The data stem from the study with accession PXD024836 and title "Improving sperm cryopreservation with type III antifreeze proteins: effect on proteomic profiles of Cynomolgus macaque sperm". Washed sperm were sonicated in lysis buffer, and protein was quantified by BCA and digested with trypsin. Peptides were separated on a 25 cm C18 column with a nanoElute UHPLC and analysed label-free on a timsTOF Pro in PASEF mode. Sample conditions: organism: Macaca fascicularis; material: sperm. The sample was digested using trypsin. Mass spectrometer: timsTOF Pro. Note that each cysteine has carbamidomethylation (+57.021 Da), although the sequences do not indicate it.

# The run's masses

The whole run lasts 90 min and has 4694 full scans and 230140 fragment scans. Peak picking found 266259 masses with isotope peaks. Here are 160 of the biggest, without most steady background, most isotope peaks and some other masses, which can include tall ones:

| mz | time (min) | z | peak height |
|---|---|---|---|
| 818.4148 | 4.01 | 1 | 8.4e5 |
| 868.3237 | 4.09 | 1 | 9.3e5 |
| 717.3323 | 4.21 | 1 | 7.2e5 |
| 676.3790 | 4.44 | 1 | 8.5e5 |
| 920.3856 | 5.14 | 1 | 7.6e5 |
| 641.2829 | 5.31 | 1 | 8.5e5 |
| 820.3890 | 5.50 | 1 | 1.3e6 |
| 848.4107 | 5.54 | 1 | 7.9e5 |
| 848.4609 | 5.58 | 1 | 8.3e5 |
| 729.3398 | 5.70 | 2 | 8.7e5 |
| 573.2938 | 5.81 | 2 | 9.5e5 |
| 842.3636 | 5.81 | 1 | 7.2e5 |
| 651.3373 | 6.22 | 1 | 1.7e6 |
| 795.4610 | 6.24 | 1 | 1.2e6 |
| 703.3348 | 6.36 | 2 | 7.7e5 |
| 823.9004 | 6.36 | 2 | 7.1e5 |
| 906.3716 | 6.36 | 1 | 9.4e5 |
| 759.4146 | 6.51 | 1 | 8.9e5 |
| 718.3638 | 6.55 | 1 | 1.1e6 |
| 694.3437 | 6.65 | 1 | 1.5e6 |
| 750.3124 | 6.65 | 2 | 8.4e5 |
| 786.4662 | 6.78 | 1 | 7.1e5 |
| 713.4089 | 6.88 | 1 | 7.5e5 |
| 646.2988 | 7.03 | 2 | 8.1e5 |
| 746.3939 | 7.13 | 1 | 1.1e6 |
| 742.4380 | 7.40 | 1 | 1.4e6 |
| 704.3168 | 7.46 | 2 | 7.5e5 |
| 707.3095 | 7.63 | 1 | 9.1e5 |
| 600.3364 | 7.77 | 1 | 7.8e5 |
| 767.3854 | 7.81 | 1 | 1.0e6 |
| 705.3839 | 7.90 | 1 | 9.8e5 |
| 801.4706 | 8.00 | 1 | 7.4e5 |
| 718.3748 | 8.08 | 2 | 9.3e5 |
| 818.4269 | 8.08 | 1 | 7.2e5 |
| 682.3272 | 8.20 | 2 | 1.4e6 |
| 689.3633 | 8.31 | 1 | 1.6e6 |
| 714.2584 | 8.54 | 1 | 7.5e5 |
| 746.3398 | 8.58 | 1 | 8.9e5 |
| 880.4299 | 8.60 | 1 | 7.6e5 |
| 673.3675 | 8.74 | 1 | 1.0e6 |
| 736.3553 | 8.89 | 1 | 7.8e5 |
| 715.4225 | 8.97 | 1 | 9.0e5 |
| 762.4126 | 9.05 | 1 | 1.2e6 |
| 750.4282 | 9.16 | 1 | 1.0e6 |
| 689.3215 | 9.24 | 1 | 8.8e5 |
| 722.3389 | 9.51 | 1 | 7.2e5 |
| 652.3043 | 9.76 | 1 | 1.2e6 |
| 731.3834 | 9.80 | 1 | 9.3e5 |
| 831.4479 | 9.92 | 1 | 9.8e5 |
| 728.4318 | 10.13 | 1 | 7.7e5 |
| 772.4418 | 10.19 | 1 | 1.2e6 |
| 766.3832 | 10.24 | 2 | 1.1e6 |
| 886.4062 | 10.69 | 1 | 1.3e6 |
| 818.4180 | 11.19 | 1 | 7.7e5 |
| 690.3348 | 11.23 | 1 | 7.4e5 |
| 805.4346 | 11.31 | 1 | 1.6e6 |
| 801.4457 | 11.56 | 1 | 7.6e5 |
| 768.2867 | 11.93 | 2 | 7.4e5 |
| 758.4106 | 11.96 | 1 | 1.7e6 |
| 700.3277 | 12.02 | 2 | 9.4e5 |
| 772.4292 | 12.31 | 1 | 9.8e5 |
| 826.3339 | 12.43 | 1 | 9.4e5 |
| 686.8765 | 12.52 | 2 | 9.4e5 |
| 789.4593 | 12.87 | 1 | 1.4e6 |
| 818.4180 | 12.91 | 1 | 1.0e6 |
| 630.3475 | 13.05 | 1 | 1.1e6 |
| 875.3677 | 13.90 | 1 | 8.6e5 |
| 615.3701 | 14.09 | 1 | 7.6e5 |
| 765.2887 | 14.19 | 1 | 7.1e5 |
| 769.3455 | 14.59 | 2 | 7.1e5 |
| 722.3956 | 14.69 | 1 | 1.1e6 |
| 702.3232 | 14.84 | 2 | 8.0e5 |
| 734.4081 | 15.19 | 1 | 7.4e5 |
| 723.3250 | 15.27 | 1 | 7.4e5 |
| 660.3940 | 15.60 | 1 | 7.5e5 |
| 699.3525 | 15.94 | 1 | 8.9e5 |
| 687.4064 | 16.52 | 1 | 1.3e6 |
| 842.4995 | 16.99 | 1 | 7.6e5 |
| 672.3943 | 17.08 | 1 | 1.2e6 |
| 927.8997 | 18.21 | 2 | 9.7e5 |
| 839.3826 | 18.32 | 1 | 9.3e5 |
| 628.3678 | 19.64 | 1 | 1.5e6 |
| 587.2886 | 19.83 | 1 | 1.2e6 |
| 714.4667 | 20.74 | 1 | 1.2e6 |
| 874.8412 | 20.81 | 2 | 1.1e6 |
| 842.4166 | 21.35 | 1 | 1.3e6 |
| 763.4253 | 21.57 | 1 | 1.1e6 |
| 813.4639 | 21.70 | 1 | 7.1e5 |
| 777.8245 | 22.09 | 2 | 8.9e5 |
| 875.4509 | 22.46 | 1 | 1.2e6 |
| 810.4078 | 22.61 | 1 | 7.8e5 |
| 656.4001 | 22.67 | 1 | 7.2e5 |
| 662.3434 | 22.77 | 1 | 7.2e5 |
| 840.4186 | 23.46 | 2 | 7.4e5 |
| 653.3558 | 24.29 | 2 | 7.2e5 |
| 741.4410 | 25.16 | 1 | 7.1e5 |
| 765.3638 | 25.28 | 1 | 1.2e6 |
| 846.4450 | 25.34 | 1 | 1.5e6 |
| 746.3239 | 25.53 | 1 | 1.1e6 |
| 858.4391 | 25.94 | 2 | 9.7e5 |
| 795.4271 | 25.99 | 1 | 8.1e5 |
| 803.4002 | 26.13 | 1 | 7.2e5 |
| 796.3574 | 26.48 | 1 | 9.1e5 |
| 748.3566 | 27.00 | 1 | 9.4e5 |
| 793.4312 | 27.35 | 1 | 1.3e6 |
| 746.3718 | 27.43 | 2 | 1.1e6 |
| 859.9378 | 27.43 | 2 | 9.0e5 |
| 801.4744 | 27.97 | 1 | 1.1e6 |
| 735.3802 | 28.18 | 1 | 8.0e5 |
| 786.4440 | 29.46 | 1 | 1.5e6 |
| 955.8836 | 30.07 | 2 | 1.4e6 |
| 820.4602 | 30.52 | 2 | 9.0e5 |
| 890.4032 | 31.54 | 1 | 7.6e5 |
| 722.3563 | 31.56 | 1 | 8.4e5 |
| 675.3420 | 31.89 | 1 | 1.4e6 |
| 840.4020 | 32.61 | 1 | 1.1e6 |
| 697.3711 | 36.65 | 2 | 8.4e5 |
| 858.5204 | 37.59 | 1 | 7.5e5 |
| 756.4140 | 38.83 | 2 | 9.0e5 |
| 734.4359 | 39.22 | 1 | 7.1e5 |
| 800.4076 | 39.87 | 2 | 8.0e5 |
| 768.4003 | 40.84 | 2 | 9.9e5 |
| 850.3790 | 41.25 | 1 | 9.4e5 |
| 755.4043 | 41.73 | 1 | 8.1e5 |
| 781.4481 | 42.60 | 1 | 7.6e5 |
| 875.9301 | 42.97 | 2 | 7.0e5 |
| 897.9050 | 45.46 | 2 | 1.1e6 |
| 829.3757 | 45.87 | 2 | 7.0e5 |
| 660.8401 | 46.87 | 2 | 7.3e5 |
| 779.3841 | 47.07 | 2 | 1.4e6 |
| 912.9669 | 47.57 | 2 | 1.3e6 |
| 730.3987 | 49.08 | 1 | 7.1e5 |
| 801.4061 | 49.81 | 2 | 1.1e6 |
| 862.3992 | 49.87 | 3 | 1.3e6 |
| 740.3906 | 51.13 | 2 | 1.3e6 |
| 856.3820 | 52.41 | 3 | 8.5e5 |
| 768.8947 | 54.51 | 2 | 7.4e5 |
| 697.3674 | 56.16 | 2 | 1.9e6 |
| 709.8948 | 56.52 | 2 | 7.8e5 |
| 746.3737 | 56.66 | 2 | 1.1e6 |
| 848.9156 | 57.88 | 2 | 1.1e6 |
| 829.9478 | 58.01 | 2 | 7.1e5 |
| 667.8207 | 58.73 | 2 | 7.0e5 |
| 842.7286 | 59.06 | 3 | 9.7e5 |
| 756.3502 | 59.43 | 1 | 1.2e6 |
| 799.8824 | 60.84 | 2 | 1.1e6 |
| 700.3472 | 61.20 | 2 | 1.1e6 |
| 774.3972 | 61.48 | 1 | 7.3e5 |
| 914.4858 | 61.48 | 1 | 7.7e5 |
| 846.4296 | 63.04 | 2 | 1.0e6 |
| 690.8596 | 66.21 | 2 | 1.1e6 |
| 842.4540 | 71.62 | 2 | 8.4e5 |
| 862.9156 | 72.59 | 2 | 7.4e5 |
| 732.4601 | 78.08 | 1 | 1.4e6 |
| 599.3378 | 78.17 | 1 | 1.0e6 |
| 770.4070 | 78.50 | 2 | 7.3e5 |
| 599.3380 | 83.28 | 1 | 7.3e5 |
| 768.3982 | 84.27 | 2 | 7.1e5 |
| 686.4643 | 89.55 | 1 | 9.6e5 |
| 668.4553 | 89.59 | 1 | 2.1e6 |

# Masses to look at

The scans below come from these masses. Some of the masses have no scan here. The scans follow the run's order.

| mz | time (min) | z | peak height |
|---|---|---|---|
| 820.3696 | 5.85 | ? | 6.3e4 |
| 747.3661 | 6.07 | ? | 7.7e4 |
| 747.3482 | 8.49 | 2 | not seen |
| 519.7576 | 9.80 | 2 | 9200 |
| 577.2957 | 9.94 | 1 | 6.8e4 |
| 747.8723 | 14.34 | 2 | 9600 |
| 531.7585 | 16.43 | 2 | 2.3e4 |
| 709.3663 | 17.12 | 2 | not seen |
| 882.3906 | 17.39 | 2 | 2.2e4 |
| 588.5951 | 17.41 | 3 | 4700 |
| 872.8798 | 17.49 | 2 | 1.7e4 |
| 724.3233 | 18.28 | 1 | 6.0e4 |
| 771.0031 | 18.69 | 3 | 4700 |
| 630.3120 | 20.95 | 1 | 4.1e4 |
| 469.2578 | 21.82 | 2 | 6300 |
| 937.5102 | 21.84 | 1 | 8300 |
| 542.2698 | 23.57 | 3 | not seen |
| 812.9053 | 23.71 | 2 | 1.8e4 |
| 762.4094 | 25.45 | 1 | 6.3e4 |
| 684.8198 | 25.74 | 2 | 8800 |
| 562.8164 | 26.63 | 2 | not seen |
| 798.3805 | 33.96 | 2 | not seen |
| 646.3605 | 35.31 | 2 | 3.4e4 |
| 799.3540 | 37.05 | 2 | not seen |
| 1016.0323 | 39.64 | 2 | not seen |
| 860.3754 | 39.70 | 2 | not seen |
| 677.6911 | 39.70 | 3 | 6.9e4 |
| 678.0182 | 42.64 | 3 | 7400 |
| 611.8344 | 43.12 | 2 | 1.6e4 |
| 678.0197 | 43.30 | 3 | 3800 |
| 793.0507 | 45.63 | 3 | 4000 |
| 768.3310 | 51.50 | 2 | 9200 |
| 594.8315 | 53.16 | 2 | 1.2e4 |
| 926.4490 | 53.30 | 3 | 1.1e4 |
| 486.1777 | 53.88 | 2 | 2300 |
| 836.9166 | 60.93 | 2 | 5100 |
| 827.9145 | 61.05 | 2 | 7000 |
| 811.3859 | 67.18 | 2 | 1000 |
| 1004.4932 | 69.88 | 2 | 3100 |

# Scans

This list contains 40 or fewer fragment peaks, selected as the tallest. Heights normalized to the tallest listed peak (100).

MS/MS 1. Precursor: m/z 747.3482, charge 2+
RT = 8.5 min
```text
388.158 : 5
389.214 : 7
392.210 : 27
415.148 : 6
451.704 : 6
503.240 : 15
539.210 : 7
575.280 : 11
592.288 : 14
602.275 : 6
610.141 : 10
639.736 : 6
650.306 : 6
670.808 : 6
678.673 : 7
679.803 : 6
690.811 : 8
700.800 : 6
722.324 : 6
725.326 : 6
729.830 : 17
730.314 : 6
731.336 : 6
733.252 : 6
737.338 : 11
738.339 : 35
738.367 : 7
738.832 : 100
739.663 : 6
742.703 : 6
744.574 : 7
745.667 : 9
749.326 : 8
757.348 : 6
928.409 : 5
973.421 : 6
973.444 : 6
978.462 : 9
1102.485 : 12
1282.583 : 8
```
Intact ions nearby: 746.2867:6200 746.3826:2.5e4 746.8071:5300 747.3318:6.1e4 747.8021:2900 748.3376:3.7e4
Best hit: HGQGT[Dehydrated]YLYAETGSK
P(correct): 0.15
Competing matches: HGQGTYLYAE[Dehydrated]TGSK - 0.10
Ion assignments for the first candidate: y4 392.210; b8²⁺ 451.704; y5-H2O 503.240; y6 592.288; b11²⁺ 602.275; y12²⁺ 650.306; b7-NH3 722.324; y7-H2O 737.338; precursor-H2O²⁺ 738.339; precursor-NH3²⁺ 738.832; b9 973.444; b10 1102.485; y12-NH3 1282.583

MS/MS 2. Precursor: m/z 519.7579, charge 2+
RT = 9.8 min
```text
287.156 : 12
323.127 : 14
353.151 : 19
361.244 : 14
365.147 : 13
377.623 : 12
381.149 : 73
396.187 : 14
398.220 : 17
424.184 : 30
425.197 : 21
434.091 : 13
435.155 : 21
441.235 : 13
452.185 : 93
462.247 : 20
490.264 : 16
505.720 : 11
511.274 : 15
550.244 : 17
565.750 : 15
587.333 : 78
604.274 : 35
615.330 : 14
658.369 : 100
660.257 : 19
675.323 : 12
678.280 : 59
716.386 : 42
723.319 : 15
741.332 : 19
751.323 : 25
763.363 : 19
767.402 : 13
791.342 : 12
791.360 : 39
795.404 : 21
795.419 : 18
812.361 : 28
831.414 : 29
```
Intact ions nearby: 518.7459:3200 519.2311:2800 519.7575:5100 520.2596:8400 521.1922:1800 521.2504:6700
Best hit: DGAHAPELTK
P(correct): 0.99
Ion assignments: a4 353.151; y3 361.244; b4 381.149; b8²⁺ 396.187; y7²⁺ 398.220; b5 452.185; y9²⁺ 462.247; y5 587.333; y6 658.369; b7-H2O 660.257; b7 678.280; a8 763.363; b8 791.360; y7 795.419

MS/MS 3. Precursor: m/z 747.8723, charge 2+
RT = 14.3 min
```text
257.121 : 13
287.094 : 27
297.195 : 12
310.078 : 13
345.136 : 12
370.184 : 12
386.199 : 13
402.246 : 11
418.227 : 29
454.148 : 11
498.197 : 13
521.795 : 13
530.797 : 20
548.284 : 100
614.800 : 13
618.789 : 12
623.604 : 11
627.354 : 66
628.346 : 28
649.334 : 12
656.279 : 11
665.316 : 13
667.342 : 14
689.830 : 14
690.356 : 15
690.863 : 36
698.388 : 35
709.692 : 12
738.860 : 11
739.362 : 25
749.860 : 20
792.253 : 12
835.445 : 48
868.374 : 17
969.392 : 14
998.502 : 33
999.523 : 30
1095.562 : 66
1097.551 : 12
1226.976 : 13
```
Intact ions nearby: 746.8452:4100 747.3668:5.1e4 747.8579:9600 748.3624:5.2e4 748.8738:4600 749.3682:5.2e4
Best hit: DGNIPYHAPQQVR
P(correct): 0.99
Ion assignments: int. QQ 257.121; b3 287.094; y3 402.246; y7²⁺ 418.227; y9²⁺ 548.284; y5 627.354; y12²⁺ 690.356; y6 698.388; precursor-H2O²⁺ 738.860; precursor-NH3²⁺ 739.362; y7 835.445; y8 998.502; y9 1095.562

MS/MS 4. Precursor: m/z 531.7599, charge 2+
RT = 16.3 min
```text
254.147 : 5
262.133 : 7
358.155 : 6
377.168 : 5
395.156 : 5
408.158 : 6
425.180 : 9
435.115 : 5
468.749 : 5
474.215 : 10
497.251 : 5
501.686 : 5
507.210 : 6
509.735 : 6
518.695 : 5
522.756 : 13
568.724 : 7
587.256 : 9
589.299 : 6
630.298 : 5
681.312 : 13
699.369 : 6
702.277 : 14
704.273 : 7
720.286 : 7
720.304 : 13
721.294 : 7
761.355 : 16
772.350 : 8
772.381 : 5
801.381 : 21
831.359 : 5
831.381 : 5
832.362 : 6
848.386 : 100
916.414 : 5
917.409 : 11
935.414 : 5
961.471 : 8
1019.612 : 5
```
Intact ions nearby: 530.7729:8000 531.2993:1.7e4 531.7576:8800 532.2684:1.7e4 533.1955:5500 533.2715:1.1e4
Best hit: TLSMRPDDK
P(correct): 0.99
Ion assignments: y2 262.133; y3 377.168; y4 474.215; precursor-H2O²⁺ 522.756; b5 589.299; y6 761.355; b7 801.381; y7-NH3 831.359; y7-NH3 iso1 832.362; y7 848.386; b8 916.414; y8 961.471

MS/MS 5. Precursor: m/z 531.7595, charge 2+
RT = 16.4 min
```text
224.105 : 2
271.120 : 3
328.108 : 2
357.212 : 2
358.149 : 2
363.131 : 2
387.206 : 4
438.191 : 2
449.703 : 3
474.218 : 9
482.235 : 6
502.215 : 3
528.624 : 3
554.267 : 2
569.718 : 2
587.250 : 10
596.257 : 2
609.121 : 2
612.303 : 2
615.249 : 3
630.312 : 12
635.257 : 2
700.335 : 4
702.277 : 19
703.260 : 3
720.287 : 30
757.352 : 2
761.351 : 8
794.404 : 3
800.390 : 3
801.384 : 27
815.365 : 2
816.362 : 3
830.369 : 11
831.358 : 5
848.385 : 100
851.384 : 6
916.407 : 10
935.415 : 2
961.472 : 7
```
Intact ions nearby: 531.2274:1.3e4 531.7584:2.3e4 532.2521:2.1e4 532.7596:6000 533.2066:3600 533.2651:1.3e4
The same precursor as scan 4 and at about the same time. Recurring here: that scan's b7, b8, y4, y6, y7 and y8.
Best hit: TLSMRPDDK
P(correct): 0.99
Ion assignments: int. PDD 328.108; b8-H2O²⁺ 449.703; y4 474.218; y5-H2O 612.303; y5 630.312; y6 761.351; b7 801.384; y7-H2O 830.369; y7-NH3 831.358; y7 848.385; b8 916.407; y8 961.472

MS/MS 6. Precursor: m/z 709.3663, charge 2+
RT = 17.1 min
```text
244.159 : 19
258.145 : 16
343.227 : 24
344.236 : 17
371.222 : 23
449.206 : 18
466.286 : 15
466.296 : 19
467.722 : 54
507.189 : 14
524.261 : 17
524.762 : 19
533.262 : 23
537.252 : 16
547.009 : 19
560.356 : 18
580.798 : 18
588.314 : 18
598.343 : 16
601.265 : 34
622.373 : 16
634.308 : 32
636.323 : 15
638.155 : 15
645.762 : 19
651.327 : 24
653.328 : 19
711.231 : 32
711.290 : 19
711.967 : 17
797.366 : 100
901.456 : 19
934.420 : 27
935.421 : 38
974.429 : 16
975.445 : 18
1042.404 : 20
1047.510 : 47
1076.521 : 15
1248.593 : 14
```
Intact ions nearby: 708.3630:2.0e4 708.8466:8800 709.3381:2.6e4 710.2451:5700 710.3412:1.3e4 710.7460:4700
Best hit: IGSIIHYTEQTR
P(correct): 0.99
Ion assignments: b3 258.145; a4 343.227; b4 371.222; b5-H2O 466.296; y7²⁺ 467.722; y8²⁺ 524.261; y8²⁺ iso1 524.762; y4 533.262; y9²⁺ 580.798; y5 634.308; y6 797.366; y7 934.420; y8 1047.510

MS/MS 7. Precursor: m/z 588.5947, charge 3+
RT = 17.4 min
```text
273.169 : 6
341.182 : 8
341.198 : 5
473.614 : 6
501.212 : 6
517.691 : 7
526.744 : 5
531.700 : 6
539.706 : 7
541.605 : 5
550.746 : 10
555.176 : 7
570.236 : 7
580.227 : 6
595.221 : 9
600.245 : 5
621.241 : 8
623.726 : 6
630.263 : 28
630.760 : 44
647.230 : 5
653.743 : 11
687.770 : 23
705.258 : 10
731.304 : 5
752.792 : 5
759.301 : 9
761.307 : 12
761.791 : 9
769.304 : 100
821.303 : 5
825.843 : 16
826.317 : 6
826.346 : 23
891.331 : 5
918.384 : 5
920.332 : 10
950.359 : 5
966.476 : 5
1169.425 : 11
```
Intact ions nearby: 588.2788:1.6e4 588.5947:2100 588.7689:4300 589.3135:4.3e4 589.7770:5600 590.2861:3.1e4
Best hit: LLYDCRPEESCHGK
P(correct): 0.90
Ion assignments: y3 341.198; y4 501.212; y5-H2O 570.236; int. YDCR 595.221; y10²⁺ 630.263; y11²⁺ 687.770; y12²⁺ 769.304; y13²⁺ 825.843; y13²⁺ iso1 826.346

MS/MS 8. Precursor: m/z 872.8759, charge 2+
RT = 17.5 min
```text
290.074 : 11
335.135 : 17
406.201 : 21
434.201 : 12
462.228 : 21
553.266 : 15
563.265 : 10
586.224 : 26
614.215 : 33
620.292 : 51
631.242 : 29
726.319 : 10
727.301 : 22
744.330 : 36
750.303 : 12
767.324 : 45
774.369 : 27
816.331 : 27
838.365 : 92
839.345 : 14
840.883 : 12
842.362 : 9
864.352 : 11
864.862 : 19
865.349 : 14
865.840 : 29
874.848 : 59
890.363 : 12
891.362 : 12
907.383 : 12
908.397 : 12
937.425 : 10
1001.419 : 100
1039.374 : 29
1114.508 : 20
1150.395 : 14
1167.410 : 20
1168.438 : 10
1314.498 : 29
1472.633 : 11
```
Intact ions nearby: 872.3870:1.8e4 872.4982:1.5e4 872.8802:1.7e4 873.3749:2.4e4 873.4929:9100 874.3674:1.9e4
Best hit: ICENNLYAM[Oxidation]GTSAER
P(correct): 0.99
Ion assignments: y4 462.228; y5 563.265; b5-NH3 614.215; y6 620.292; b5 631.242; b6-H2O 726.319; b6-NH3 727.301; b6 744.330; y7-NH3 750.303; y7 767.324; y8-CH4SO 774.369; y14²⁺ 816.331; y8 838.365; precursor-NH3²⁺ 864.352; b7-NH3 890.363; b7-NH3 iso1 891.362; b7 907.383; y9-CH4SO 937.425; y9 1001.419; y10 1114.508

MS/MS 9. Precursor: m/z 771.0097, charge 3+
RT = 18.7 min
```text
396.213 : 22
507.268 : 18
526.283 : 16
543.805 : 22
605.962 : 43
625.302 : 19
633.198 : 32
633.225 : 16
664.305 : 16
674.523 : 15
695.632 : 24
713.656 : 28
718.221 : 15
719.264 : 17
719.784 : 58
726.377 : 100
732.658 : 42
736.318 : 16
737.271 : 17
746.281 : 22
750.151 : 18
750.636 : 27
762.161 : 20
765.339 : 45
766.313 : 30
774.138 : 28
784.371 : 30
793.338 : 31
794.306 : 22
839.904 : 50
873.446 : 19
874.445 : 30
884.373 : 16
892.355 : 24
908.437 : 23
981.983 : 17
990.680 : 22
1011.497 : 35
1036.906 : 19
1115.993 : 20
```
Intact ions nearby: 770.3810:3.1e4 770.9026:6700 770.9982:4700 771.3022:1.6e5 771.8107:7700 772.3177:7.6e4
Best hit: DGCYHLETSTHHFLSHVDR
P(correct): 0.90
Ion assignments: b5 633.198; y17³⁺ 713.656; b12²⁺ 719.784; y6 726.377; y18³⁺ 732.658; b6 746.281; precursor-NH3³⁺ 765.339; y14²⁺ 839.904; y7 873.446; b15-H2O²⁺ 884.373; y15²⁺ 908.437

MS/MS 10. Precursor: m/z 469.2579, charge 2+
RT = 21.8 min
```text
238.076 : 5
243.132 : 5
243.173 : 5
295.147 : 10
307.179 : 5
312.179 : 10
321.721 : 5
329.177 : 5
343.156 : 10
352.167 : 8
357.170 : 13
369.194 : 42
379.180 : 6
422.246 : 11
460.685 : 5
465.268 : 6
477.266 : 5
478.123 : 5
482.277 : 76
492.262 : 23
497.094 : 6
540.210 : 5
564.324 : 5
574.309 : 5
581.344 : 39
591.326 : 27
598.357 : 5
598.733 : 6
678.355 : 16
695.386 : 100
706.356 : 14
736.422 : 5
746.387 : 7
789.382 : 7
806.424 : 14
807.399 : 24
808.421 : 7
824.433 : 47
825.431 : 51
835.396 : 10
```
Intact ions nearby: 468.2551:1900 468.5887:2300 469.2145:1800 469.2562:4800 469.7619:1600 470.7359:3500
Best hit: LENVIGHR
P(correct): 0.99
Ion assignments: b2 243.132; y2-NH3 295.147; y2 312.179; a3 329.177; int. ENV 343.156; y3-NH3 352.167; b3 357.170; y3 369.194; y4 482.277; y5-NH3 564.324; y5 581.344; y6-NH3 678.355; y6 695.386; y7-H2O 806.424; y7-NH3 807.399; y7 824.433

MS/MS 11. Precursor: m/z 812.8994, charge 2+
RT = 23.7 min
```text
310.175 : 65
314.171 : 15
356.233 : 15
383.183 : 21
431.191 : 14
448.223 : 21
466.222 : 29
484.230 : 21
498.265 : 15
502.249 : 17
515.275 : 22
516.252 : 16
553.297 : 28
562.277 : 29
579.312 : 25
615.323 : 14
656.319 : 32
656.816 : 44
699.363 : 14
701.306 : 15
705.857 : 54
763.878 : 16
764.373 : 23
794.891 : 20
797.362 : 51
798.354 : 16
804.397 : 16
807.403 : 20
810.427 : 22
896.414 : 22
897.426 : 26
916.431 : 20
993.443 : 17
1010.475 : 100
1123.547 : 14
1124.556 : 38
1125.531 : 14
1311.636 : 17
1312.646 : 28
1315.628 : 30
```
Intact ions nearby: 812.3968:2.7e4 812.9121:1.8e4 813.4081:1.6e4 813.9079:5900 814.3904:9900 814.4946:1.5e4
Best hit: VDVSTLNVEDKDYK
P(correct): 0.99
Ion assignments: y2 310.175; b3 314.171; b5-H2O 484.230; b5 502.249; y4 553.297; y9²⁺ 562.277; b6 615.323; y11²⁺ 656.319; y11²⁺ iso1 656.816; y12²⁺ 705.857; y6 797.362; precursor-NH3²⁺ 804.397; b8-H2O 810.427; y8-NH3 993.443; y8 1010.475; y9 1123.547; y11 1311.636; b12 1315.628

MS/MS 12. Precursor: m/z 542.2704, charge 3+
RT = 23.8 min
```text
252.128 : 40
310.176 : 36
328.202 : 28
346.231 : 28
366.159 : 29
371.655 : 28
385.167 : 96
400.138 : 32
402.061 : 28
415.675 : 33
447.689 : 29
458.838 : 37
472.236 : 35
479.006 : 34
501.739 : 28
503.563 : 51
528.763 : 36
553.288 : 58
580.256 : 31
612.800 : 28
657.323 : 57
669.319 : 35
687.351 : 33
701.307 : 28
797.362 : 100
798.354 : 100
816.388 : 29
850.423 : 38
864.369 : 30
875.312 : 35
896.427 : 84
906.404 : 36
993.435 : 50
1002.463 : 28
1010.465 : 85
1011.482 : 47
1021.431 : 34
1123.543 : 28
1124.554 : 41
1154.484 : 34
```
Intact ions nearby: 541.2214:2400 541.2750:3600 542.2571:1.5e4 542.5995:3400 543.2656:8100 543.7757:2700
Same neutral mass as scan 11, in a different charge state and at about the same time. Shared peaks include scan 11's y2, y4, y6, y8 and y9.
Best hit: VDVSTLNVEDKDYK
P(correct): 0.99
Ion assignments: y2 310.176; int. VEDK 472.236; y4 553.288; y10²⁺ 612.800; y6 797.362; y7 896.427; y8-NH3 993.435; y8 1010.465; y9 1123.543

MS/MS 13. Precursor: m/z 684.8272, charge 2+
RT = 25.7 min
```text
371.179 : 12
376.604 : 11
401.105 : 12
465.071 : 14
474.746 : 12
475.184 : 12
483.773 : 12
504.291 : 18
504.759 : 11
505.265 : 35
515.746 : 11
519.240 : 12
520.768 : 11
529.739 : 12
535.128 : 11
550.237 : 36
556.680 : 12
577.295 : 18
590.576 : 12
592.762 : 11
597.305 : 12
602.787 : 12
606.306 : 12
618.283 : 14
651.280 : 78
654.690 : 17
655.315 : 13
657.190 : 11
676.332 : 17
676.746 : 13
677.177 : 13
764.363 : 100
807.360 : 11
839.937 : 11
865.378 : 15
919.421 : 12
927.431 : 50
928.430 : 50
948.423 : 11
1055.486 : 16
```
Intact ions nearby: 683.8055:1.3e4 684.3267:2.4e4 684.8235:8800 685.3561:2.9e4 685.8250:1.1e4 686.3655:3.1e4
Best hit: ALEQYLTTCNR
P(correct): 0.99
Ion assignments: y8-H2O²⁺ 519.240; y4 550.237; y9²⁺ 592.762; y5 651.280; y6 764.363; y7 927.431; y7 iso1 928.430; y8 1055.486

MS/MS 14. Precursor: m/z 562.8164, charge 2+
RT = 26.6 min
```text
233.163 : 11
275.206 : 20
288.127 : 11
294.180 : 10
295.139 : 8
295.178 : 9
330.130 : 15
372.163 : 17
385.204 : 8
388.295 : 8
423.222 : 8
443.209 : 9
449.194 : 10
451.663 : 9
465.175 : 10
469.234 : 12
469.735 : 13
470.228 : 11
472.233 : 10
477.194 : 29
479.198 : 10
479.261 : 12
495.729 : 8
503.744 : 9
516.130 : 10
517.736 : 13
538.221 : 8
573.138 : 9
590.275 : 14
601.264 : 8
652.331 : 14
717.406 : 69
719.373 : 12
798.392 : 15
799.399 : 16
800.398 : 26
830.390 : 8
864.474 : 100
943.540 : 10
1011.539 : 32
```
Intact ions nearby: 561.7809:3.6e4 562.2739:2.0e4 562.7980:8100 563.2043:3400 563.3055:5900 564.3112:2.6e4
Best hit: IFFAEEIKK
P(correct): 0.99
Ion assignments: a2 233.163; y2 275.206; y3 388.295; int. AEEI 443.209; int. FAEE 477.194; b4 479.261; y6 717.406; y7 864.474; y8 1011.539

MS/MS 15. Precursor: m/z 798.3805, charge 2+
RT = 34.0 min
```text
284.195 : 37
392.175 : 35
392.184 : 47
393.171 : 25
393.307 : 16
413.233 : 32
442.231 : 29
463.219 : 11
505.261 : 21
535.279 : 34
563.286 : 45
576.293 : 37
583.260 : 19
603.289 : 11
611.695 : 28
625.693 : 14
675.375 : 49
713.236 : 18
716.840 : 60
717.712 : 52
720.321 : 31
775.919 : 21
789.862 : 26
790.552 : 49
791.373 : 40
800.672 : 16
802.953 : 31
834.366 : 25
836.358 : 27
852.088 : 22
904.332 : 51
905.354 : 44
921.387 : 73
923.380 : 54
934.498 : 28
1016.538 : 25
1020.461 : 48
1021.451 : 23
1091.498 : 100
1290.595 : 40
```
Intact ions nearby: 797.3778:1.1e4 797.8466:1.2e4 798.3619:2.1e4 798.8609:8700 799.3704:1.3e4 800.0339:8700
Best hit: YDLIAVSNHYGGMR
P(correct): 0.99
Ion assignments: int. IAV 284.195; b3 392.184; int. DLIA 413.233; b4 505.261; b5 576.293; y5 583.260; b6 675.375; y13²⁺ 716.840; y6 720.321; precursor-NH3²⁺ 789.862; y7 834.366; y8 921.387; y9 1020.461; y10 1091.498; b12 1290.595

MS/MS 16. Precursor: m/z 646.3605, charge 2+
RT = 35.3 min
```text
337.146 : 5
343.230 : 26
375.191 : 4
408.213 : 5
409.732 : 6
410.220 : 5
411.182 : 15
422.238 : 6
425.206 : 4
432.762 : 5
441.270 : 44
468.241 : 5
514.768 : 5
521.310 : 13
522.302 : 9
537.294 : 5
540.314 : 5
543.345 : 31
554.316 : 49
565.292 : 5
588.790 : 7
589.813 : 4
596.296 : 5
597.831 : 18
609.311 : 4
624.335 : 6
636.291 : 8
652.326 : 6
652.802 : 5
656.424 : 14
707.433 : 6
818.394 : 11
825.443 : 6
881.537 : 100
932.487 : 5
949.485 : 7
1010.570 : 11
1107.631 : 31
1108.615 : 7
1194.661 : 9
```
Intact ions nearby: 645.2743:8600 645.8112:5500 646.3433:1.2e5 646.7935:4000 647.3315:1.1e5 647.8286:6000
Best hit: PSPEPQISIPVK
P(correct): 0.99
Ion assignments: y3 343.230; b4 411.182; y8-NH3²⁺ 432.762; y8²⁺ 441.270; int. EPQI 468.241; y5 543.345; y10²⁺ 554.316; int. PEPQI 565.292; y11²⁺ 597.831; b6 636.291; int. PEPQIS 652.326; y6 656.424; b8-H2O 818.394; y8 881.537; b9 949.485; y9 1010.570; y10 1107.631; y11 1194.661

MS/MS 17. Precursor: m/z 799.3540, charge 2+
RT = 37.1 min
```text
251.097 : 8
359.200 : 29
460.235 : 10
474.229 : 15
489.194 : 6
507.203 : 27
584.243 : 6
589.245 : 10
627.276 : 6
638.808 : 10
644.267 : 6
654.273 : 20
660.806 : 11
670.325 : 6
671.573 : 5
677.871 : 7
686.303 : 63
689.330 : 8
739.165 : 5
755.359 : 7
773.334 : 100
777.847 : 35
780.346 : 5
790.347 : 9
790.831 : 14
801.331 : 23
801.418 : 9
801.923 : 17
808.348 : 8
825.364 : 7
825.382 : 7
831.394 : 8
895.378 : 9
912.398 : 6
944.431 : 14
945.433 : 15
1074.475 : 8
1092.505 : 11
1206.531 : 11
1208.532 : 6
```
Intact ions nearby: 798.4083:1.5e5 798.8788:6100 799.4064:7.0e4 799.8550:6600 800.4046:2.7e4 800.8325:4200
Best hit: YDLDFK[Carbamyl]SPDDPSR
P(correct): 0.90
Ion assignments: a2 251.097; y3 359.200; y4 474.229; b4-H2O 489.194; b4 507.203; y5 589.245; b5 654.273; y6 686.303; y7 773.334; precursor-H2O²⁺ 790.347; precursor-NH3²⁺ 790.831; b6-NH3 808.348; b6 825.382; b7-NH3 895.378; b7 912.398; y8 944.431; y8 iso1 945.433; y9-NH3 1074.475; y10 1206.531

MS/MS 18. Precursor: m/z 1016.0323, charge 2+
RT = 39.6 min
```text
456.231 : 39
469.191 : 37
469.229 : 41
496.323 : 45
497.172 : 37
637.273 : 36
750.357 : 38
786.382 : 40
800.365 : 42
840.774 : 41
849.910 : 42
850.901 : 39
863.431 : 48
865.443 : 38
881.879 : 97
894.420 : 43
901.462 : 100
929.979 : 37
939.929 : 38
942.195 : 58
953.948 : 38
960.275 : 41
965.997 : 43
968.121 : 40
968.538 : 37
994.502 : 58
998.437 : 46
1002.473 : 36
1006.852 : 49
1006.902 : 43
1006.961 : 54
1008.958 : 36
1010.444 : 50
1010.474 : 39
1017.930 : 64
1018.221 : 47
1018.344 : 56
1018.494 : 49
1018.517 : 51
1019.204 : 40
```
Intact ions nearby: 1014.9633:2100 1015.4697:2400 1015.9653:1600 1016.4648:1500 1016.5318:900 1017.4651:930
Best hit: TKDEYLINSQTIEHIVK
P(correct): 0.90
Ion assignments: y4 496.323; b5 637.273; b6 750.357; y15²⁺ 901.462

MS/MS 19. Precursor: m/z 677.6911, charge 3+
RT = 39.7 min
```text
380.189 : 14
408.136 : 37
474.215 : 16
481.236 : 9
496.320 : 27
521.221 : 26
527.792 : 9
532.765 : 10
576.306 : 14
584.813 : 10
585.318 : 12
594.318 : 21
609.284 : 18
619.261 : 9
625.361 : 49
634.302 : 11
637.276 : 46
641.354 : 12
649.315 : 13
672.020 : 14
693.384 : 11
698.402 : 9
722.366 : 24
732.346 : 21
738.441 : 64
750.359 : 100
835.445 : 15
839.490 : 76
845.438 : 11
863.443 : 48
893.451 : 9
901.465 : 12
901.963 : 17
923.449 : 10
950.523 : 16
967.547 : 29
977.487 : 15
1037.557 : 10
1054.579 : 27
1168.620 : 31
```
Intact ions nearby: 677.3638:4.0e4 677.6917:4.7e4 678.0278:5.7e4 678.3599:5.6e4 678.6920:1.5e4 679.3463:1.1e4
The same neutral mass as scan 18, in a different charge state and at about the same time. Shared peaks include that scan's b5, b6, y4 and y15²⁺.
Best hit: TKDEYLINSQTIEHIVK
P(correct): 0.99
Ion assignments: int. IEH 380.189; int. DEY 408.136; b4 474.215; int. TIEH 481.236; y4 496.320; int. DEYL 521.221; y9²⁺ 527.792; b9²⁺ 532.765; y10-NH3²⁺ 576.306; y10²⁺ 584.813; y10²⁺ iso1 585.318; a5 609.284; b5-H2O 619.261; y5 625.361; b5 637.276; y11²⁺ 641.354; precursor-NH3³⁺ 672.020; a6 722.366; b6-H2O 732.346; y6 738.441; b6 750.359; a7 835.445; y7 839.490; b7-H2O 845.438; b7 863.443; b15²⁺ 893.451; y15²⁺ 901.465; y15²⁺ iso1 901.963; y8-NH3 950.523; y8 967.547; b8 977.487; y9-NH3 1037.557; y9 1054.579; y10 1168.620

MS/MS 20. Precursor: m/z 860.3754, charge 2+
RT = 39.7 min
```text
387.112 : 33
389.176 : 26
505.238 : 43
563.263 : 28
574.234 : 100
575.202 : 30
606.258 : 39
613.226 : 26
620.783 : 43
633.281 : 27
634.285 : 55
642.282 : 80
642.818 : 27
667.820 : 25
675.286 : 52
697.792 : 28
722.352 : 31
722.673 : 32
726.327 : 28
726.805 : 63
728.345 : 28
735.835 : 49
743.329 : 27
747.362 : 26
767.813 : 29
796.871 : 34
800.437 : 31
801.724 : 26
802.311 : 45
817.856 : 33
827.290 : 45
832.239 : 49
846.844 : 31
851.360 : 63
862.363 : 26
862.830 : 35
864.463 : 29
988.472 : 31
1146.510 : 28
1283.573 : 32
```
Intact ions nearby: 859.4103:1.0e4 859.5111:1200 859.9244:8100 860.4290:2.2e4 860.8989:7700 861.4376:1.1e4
Best hit: SYWHTTFYEGSWR
P(correct): 0.90
Ion assignments: y4 505.238; b4 574.234; y10-H2O²⁺ 633.281; y5 634.285; y10²⁺ 642.282; b5 675.286; y11-H2O²⁺ 726.327; y11-NH3²⁺ 726.805; precursor-H2O²⁺ 851.360; y9 1146.510; y10 1283.573

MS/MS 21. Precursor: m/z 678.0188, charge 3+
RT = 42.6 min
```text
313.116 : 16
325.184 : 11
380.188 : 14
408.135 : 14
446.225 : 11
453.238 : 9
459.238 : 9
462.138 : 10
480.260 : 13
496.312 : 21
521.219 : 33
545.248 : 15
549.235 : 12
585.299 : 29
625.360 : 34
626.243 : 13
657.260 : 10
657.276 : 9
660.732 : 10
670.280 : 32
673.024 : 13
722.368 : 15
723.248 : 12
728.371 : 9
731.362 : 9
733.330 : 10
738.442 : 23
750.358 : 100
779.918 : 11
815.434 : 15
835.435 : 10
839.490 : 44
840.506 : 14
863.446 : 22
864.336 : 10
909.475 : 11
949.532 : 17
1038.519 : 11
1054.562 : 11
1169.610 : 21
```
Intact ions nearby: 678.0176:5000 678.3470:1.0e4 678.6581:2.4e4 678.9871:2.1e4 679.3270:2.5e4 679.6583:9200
Relative to scan 19, this peptide measures about 0.98 Da heavier. The peaks in common include scan 19's b6, b7, y5, y6 and y7. Shifted by that mass: that scan's y10 to 1169.610.
Best hit: TKDEYLIN[Deamidated]SQTIEHIVK
P(correct): 0.85
Competing matches: TKDEYLINSQ[Deamidated]TIEHIVK - 0.05
Ion assignments for the first candidate: int. IEH 380.188; int. DEY 408.135; int. DEYL 521.219; y5 625.360; a6 722.368; b6-NH3 733.330; y6 738.442; b6 750.358; y13²⁺ 779.918; y14-H2O²⁺ 835.435; y7 839.490; b7 863.446; y8-H2O 949.532; y10 1169.610

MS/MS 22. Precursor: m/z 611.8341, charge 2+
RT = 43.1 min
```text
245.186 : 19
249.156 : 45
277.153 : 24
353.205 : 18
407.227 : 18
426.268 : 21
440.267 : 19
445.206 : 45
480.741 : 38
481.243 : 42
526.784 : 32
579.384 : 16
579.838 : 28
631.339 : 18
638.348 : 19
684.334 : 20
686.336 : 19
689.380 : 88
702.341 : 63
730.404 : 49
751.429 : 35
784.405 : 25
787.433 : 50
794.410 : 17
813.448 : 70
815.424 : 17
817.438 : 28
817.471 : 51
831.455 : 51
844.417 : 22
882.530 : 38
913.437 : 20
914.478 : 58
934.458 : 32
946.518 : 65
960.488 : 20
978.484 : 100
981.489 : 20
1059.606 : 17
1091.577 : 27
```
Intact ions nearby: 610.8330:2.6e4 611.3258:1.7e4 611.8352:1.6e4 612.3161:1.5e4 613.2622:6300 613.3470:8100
Best hit: YLEKPVTM[Oxidation]LL
P(correct): 0.99
Ion assignments: y2 245.186; a2 249.156; b2 277.153; b7-H2O²⁺ 407.227; int. KPVT 426.268; int. PVTM[Oxidation] 445.206; b8-H2O²⁺ 480.741; b8-NH3²⁺ 481.243; precursor-CH4SO²⁺ 579.838; b5 631.339; y6 689.380; b6 730.404; b7-H2O 813.448; y7 817.471; b7 831.455; y8 946.518; b8-H2O 960.488; b8 978.484; y9 1059.606; b9 1091.577

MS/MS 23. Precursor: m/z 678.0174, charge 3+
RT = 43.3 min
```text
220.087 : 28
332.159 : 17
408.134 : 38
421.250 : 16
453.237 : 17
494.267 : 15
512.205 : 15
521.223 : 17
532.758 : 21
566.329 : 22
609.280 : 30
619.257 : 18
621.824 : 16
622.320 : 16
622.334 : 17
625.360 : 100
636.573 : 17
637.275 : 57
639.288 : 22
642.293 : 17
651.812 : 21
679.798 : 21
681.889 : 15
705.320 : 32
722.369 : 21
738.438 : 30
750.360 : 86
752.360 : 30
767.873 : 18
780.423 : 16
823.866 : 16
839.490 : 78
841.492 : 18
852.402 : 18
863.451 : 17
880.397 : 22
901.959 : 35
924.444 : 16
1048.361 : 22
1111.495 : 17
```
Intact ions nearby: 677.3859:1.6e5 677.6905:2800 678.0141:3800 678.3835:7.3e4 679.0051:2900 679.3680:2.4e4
Same precursor as scan 21. A modification may sit on another residue here, which would move the fragments between the two sites. Shared peaks include that scan's b6, b7, y5, y6 and y7.
Best hit: TKDEYLINSQ[Deamidated]TIEHIVK
P(correct): 0.60
Competing matches: TKDEYLIN[Deamidated]SQTIEHIVK - 0.35
Ion assignments for the first candidate: int. DEY 408.134; b9²⁺ 532.758; a5 609.280; b5-H2O 619.257; y5 625.360; b5 637.275; b11-NH3²⁺ 639.288; a6 722.369; y6 738.438; b6 750.360; y7 839.490; b7 863.451; y15²⁺ 901.959

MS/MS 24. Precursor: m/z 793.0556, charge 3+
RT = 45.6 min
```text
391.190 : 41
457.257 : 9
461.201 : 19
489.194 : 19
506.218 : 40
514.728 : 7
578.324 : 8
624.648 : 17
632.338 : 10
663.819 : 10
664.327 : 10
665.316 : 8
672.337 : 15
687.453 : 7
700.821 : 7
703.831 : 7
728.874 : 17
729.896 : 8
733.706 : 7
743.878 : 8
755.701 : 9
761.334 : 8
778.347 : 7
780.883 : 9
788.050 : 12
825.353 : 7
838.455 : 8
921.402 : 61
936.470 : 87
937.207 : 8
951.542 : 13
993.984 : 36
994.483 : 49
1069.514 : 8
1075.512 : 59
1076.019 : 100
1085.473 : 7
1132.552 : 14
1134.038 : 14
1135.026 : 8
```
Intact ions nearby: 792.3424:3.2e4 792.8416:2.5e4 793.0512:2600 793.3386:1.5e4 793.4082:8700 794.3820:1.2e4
Best hit: LNYDPTIRPICLPCTEGTTR
P(correct): 0.90
Ion assignments: b3 391.190; y8²⁺ 461.201; b4-NH3 489.194; b4 506.218; b11-NH3²⁺ 663.819; y6 664.327; b11²⁺ 672.337; b12²⁺ 728.874; y13²⁺ 780.883; y8 921.402; y16²⁺ 936.470; y17²⁺ 993.984; y17²⁺ iso1 994.483; y18²⁺ 1075.512; y18²⁺ iso1 1076.019; y19²⁺ 1132.552

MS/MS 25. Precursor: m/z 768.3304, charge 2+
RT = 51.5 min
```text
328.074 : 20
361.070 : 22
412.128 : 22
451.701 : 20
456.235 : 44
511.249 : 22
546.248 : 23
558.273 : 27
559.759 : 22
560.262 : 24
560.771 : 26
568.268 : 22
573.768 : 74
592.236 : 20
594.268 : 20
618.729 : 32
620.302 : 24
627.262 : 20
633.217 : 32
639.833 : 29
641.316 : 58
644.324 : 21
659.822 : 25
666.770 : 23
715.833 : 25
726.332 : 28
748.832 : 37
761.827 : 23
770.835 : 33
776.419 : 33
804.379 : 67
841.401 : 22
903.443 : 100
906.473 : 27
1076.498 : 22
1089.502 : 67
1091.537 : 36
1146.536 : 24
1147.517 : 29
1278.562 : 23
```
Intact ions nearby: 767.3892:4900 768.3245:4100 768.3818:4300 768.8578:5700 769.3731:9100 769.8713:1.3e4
Best hit: not identified

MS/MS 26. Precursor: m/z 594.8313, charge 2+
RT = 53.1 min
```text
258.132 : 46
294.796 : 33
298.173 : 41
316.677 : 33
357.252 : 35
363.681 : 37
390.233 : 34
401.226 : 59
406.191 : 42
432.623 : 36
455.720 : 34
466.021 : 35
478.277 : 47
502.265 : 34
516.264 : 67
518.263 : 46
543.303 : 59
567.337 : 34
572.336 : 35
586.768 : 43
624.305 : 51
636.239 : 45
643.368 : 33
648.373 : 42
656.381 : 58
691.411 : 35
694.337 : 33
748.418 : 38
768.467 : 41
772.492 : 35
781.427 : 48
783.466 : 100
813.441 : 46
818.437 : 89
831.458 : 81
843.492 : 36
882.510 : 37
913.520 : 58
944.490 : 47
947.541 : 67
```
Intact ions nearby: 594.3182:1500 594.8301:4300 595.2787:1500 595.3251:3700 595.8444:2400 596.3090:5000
Best hit: no peptide assigned

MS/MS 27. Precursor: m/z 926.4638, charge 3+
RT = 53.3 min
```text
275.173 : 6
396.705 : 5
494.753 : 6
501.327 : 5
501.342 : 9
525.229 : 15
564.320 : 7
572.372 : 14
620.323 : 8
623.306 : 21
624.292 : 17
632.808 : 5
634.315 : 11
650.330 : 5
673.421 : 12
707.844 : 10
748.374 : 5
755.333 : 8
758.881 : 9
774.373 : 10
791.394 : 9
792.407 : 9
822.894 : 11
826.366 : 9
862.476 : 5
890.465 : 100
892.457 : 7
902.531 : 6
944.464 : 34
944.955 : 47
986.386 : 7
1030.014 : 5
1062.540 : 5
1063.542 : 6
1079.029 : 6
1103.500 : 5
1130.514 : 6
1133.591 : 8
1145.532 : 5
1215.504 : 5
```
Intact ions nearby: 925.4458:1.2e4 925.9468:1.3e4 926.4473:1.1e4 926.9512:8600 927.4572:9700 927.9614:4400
Best hit: AAQGPPTPAVPPNTDVMACTQTALLQK
P(correct): 0.90
Ion assignments: y2 275.173; y4 501.342; int. PPNTD 525.229; y5 572.372; b7 623.306; int. PPNTDV 624.292; y11²⁺ 632.808; y6 673.421; b9-NH3 774.373; b9 791.394; a10 862.476; b10 890.465; y8 902.531; y17²⁺ 944.464; y9 1062.540; y9 iso1 1063.542; y10 1133.591

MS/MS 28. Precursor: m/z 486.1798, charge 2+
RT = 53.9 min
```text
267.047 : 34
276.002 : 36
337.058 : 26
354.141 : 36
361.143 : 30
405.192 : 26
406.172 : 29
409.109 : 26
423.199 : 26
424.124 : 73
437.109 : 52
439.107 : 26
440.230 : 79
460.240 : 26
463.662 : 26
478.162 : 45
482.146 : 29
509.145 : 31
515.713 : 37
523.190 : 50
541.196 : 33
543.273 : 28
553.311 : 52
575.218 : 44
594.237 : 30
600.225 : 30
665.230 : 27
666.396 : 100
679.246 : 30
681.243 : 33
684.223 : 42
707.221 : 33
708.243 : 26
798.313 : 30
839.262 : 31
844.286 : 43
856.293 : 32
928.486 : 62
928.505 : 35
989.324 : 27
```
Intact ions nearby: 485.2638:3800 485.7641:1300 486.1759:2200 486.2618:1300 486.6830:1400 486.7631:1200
Best hit: not identified

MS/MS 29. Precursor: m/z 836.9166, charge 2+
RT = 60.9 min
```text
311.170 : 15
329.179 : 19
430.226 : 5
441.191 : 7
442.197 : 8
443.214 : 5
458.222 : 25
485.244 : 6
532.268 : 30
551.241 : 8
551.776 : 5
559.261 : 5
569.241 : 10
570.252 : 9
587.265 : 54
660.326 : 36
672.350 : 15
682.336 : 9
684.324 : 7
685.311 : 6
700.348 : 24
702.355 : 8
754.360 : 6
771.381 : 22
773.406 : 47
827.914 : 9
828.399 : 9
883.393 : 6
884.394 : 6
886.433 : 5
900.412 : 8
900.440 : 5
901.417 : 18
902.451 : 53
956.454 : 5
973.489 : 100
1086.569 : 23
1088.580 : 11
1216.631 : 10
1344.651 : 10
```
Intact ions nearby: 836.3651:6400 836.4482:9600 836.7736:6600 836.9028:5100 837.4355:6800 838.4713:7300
Best hit: NTLEEIAELQEDIR
P(correct): 0.99
Ion assignments: b3-H2O 311.170; b3 329.179; a4 430.226; b4-NH3 441.191; y7-NH3²⁺ 443.214; b4 458.222; y4 532.268; b5 587.265; y5 660.326; a6 672.350; b6-H2O 682.336; b6 700.348; b7-NH3 754.360; b7 771.381; y6 773.406; precursor-H2O²⁺ 827.914; precursor-NH3²⁺ 828.399; b8-NH3 883.393; b8-NH3 iso1 884.394; y7 902.451; y8-NH3 956.454; y8 973.489; y9 1086.569; y11 1344.651

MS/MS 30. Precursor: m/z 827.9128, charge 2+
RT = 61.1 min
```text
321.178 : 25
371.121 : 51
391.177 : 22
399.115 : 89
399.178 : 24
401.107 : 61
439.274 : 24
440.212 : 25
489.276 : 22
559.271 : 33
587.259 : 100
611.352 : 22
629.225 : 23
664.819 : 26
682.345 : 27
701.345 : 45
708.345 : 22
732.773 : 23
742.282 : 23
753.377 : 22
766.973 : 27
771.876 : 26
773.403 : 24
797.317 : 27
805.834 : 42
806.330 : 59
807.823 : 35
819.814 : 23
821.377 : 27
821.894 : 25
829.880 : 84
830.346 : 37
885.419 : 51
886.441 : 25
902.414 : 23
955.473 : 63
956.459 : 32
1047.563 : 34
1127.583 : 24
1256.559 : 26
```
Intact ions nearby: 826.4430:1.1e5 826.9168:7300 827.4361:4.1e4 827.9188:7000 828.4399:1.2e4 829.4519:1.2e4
Best hit: unassigned

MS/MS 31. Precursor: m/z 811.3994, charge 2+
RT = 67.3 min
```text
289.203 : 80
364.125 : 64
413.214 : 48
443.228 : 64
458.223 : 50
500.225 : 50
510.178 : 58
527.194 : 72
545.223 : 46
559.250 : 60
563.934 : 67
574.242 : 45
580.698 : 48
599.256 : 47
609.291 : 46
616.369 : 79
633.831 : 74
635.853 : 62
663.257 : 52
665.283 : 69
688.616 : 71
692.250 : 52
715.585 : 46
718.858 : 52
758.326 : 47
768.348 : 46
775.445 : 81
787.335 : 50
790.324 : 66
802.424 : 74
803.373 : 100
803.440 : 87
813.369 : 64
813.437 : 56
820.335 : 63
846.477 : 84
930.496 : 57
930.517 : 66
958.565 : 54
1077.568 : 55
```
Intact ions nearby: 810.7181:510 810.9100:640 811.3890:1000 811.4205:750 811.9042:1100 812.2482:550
Best hit: SDLNDFQWISQLR
P(correct): 0.80
Ion assignments: y5 616.369; b7 820.335; y7 930.496; y8 1077.568

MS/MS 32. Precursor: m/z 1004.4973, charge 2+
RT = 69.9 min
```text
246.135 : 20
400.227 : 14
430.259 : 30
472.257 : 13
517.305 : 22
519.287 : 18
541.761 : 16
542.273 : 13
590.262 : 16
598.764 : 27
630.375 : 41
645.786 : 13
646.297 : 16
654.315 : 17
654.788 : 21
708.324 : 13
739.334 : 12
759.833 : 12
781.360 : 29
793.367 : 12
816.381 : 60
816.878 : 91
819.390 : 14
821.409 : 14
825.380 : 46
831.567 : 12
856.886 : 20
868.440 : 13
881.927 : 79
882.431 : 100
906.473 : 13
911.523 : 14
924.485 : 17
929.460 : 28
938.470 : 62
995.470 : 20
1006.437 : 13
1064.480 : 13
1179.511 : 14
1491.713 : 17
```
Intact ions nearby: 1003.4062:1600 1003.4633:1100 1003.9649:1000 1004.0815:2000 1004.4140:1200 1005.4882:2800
Best hit: DENLHVLNEDQALSALIN
P(correct): 0.99
Ion assignments: y4 430.259; y5 517.305; b10²⁺ 590.262; y6 630.375; b11-NH3²⁺ 645.786; b6 708.324; b14-NH3²⁺ 781.360; b15-H2O²⁺ 816.381; b15-NH3²⁺ 816.878; b7 821.409; b15²⁺ 825.380; b16²⁺ 881.927; b16²⁺ iso1 882.431; b17-H2O²⁺ 929.460; b17²⁺ 938.470; precursor-H2O²⁺ 995.470; b9 1064.480; b10 1179.511; b13 1491.713

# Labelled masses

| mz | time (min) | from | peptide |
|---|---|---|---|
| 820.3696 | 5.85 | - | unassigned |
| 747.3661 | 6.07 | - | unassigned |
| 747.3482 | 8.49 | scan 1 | HGQGT[Dehydrated]YLYAETGSK (only a guess) |
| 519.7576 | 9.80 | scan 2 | DGAHAPELTK |
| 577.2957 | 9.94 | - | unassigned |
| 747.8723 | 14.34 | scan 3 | DGNIPYHAPQQVR |
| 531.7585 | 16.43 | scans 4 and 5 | TLSMRPDDK |
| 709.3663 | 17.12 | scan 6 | IGSIIHYTEQTR |
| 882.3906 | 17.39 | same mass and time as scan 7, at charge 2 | LLYDCRPEESCHGK |
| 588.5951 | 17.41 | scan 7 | LLYDCRPEESCHGK |
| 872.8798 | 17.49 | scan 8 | ICENNLYAM[Oxidation]GTSAER |
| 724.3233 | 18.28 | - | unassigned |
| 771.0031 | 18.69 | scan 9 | DGCYHLETSTHHFLSHVDR |
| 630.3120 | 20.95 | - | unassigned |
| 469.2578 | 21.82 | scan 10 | LENVIGHR |
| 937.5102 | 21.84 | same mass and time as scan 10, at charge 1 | LENVIGHR |
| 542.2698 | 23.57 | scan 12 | VDVSTLNVEDKDYK |
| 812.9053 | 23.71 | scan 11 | VDVSTLNVEDKDYK |
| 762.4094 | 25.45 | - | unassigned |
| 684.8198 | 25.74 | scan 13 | ALEQYLTTCNR |
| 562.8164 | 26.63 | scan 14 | IFFAEEIKK |
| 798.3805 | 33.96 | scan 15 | YDLIAVSNHYGGMR |
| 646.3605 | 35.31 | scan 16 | PSPEPQISIPVK |
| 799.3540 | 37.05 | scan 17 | YDLDFK[Carbamyl]SPDDPSR |
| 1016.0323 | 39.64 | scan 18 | TKDEYLINSQTIEHIVK |
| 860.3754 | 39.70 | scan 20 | SYWHTTFYEGSWR |
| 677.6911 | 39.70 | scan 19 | TKDEYLINSQTIEHIVK |
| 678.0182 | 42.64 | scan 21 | TKDEYLIN[Deamidated]SQTIEHIVK (site uncertain) |
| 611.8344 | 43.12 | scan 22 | YLEKPVTM[Oxidation]LL |
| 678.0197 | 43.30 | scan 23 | TKDEYLINSQ[Deamidated]TIEHIVK (site uncertain) |
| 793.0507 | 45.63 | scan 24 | LNYDPTIRPICLPCTEGTTR |
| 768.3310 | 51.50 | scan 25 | unassigned |
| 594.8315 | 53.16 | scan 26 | unassigned |
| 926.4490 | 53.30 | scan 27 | AAQGPPTPAVPPNTDVMACTQTALLQK |
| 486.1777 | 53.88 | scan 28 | unassigned |
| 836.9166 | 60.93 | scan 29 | NTLEEIAELQEDIR |
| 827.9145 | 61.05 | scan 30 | unassigned |
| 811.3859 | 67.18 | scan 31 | SDLNDFQWISQLR (uncertain) |
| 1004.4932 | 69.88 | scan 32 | DENLHVLNEDQALSALIN |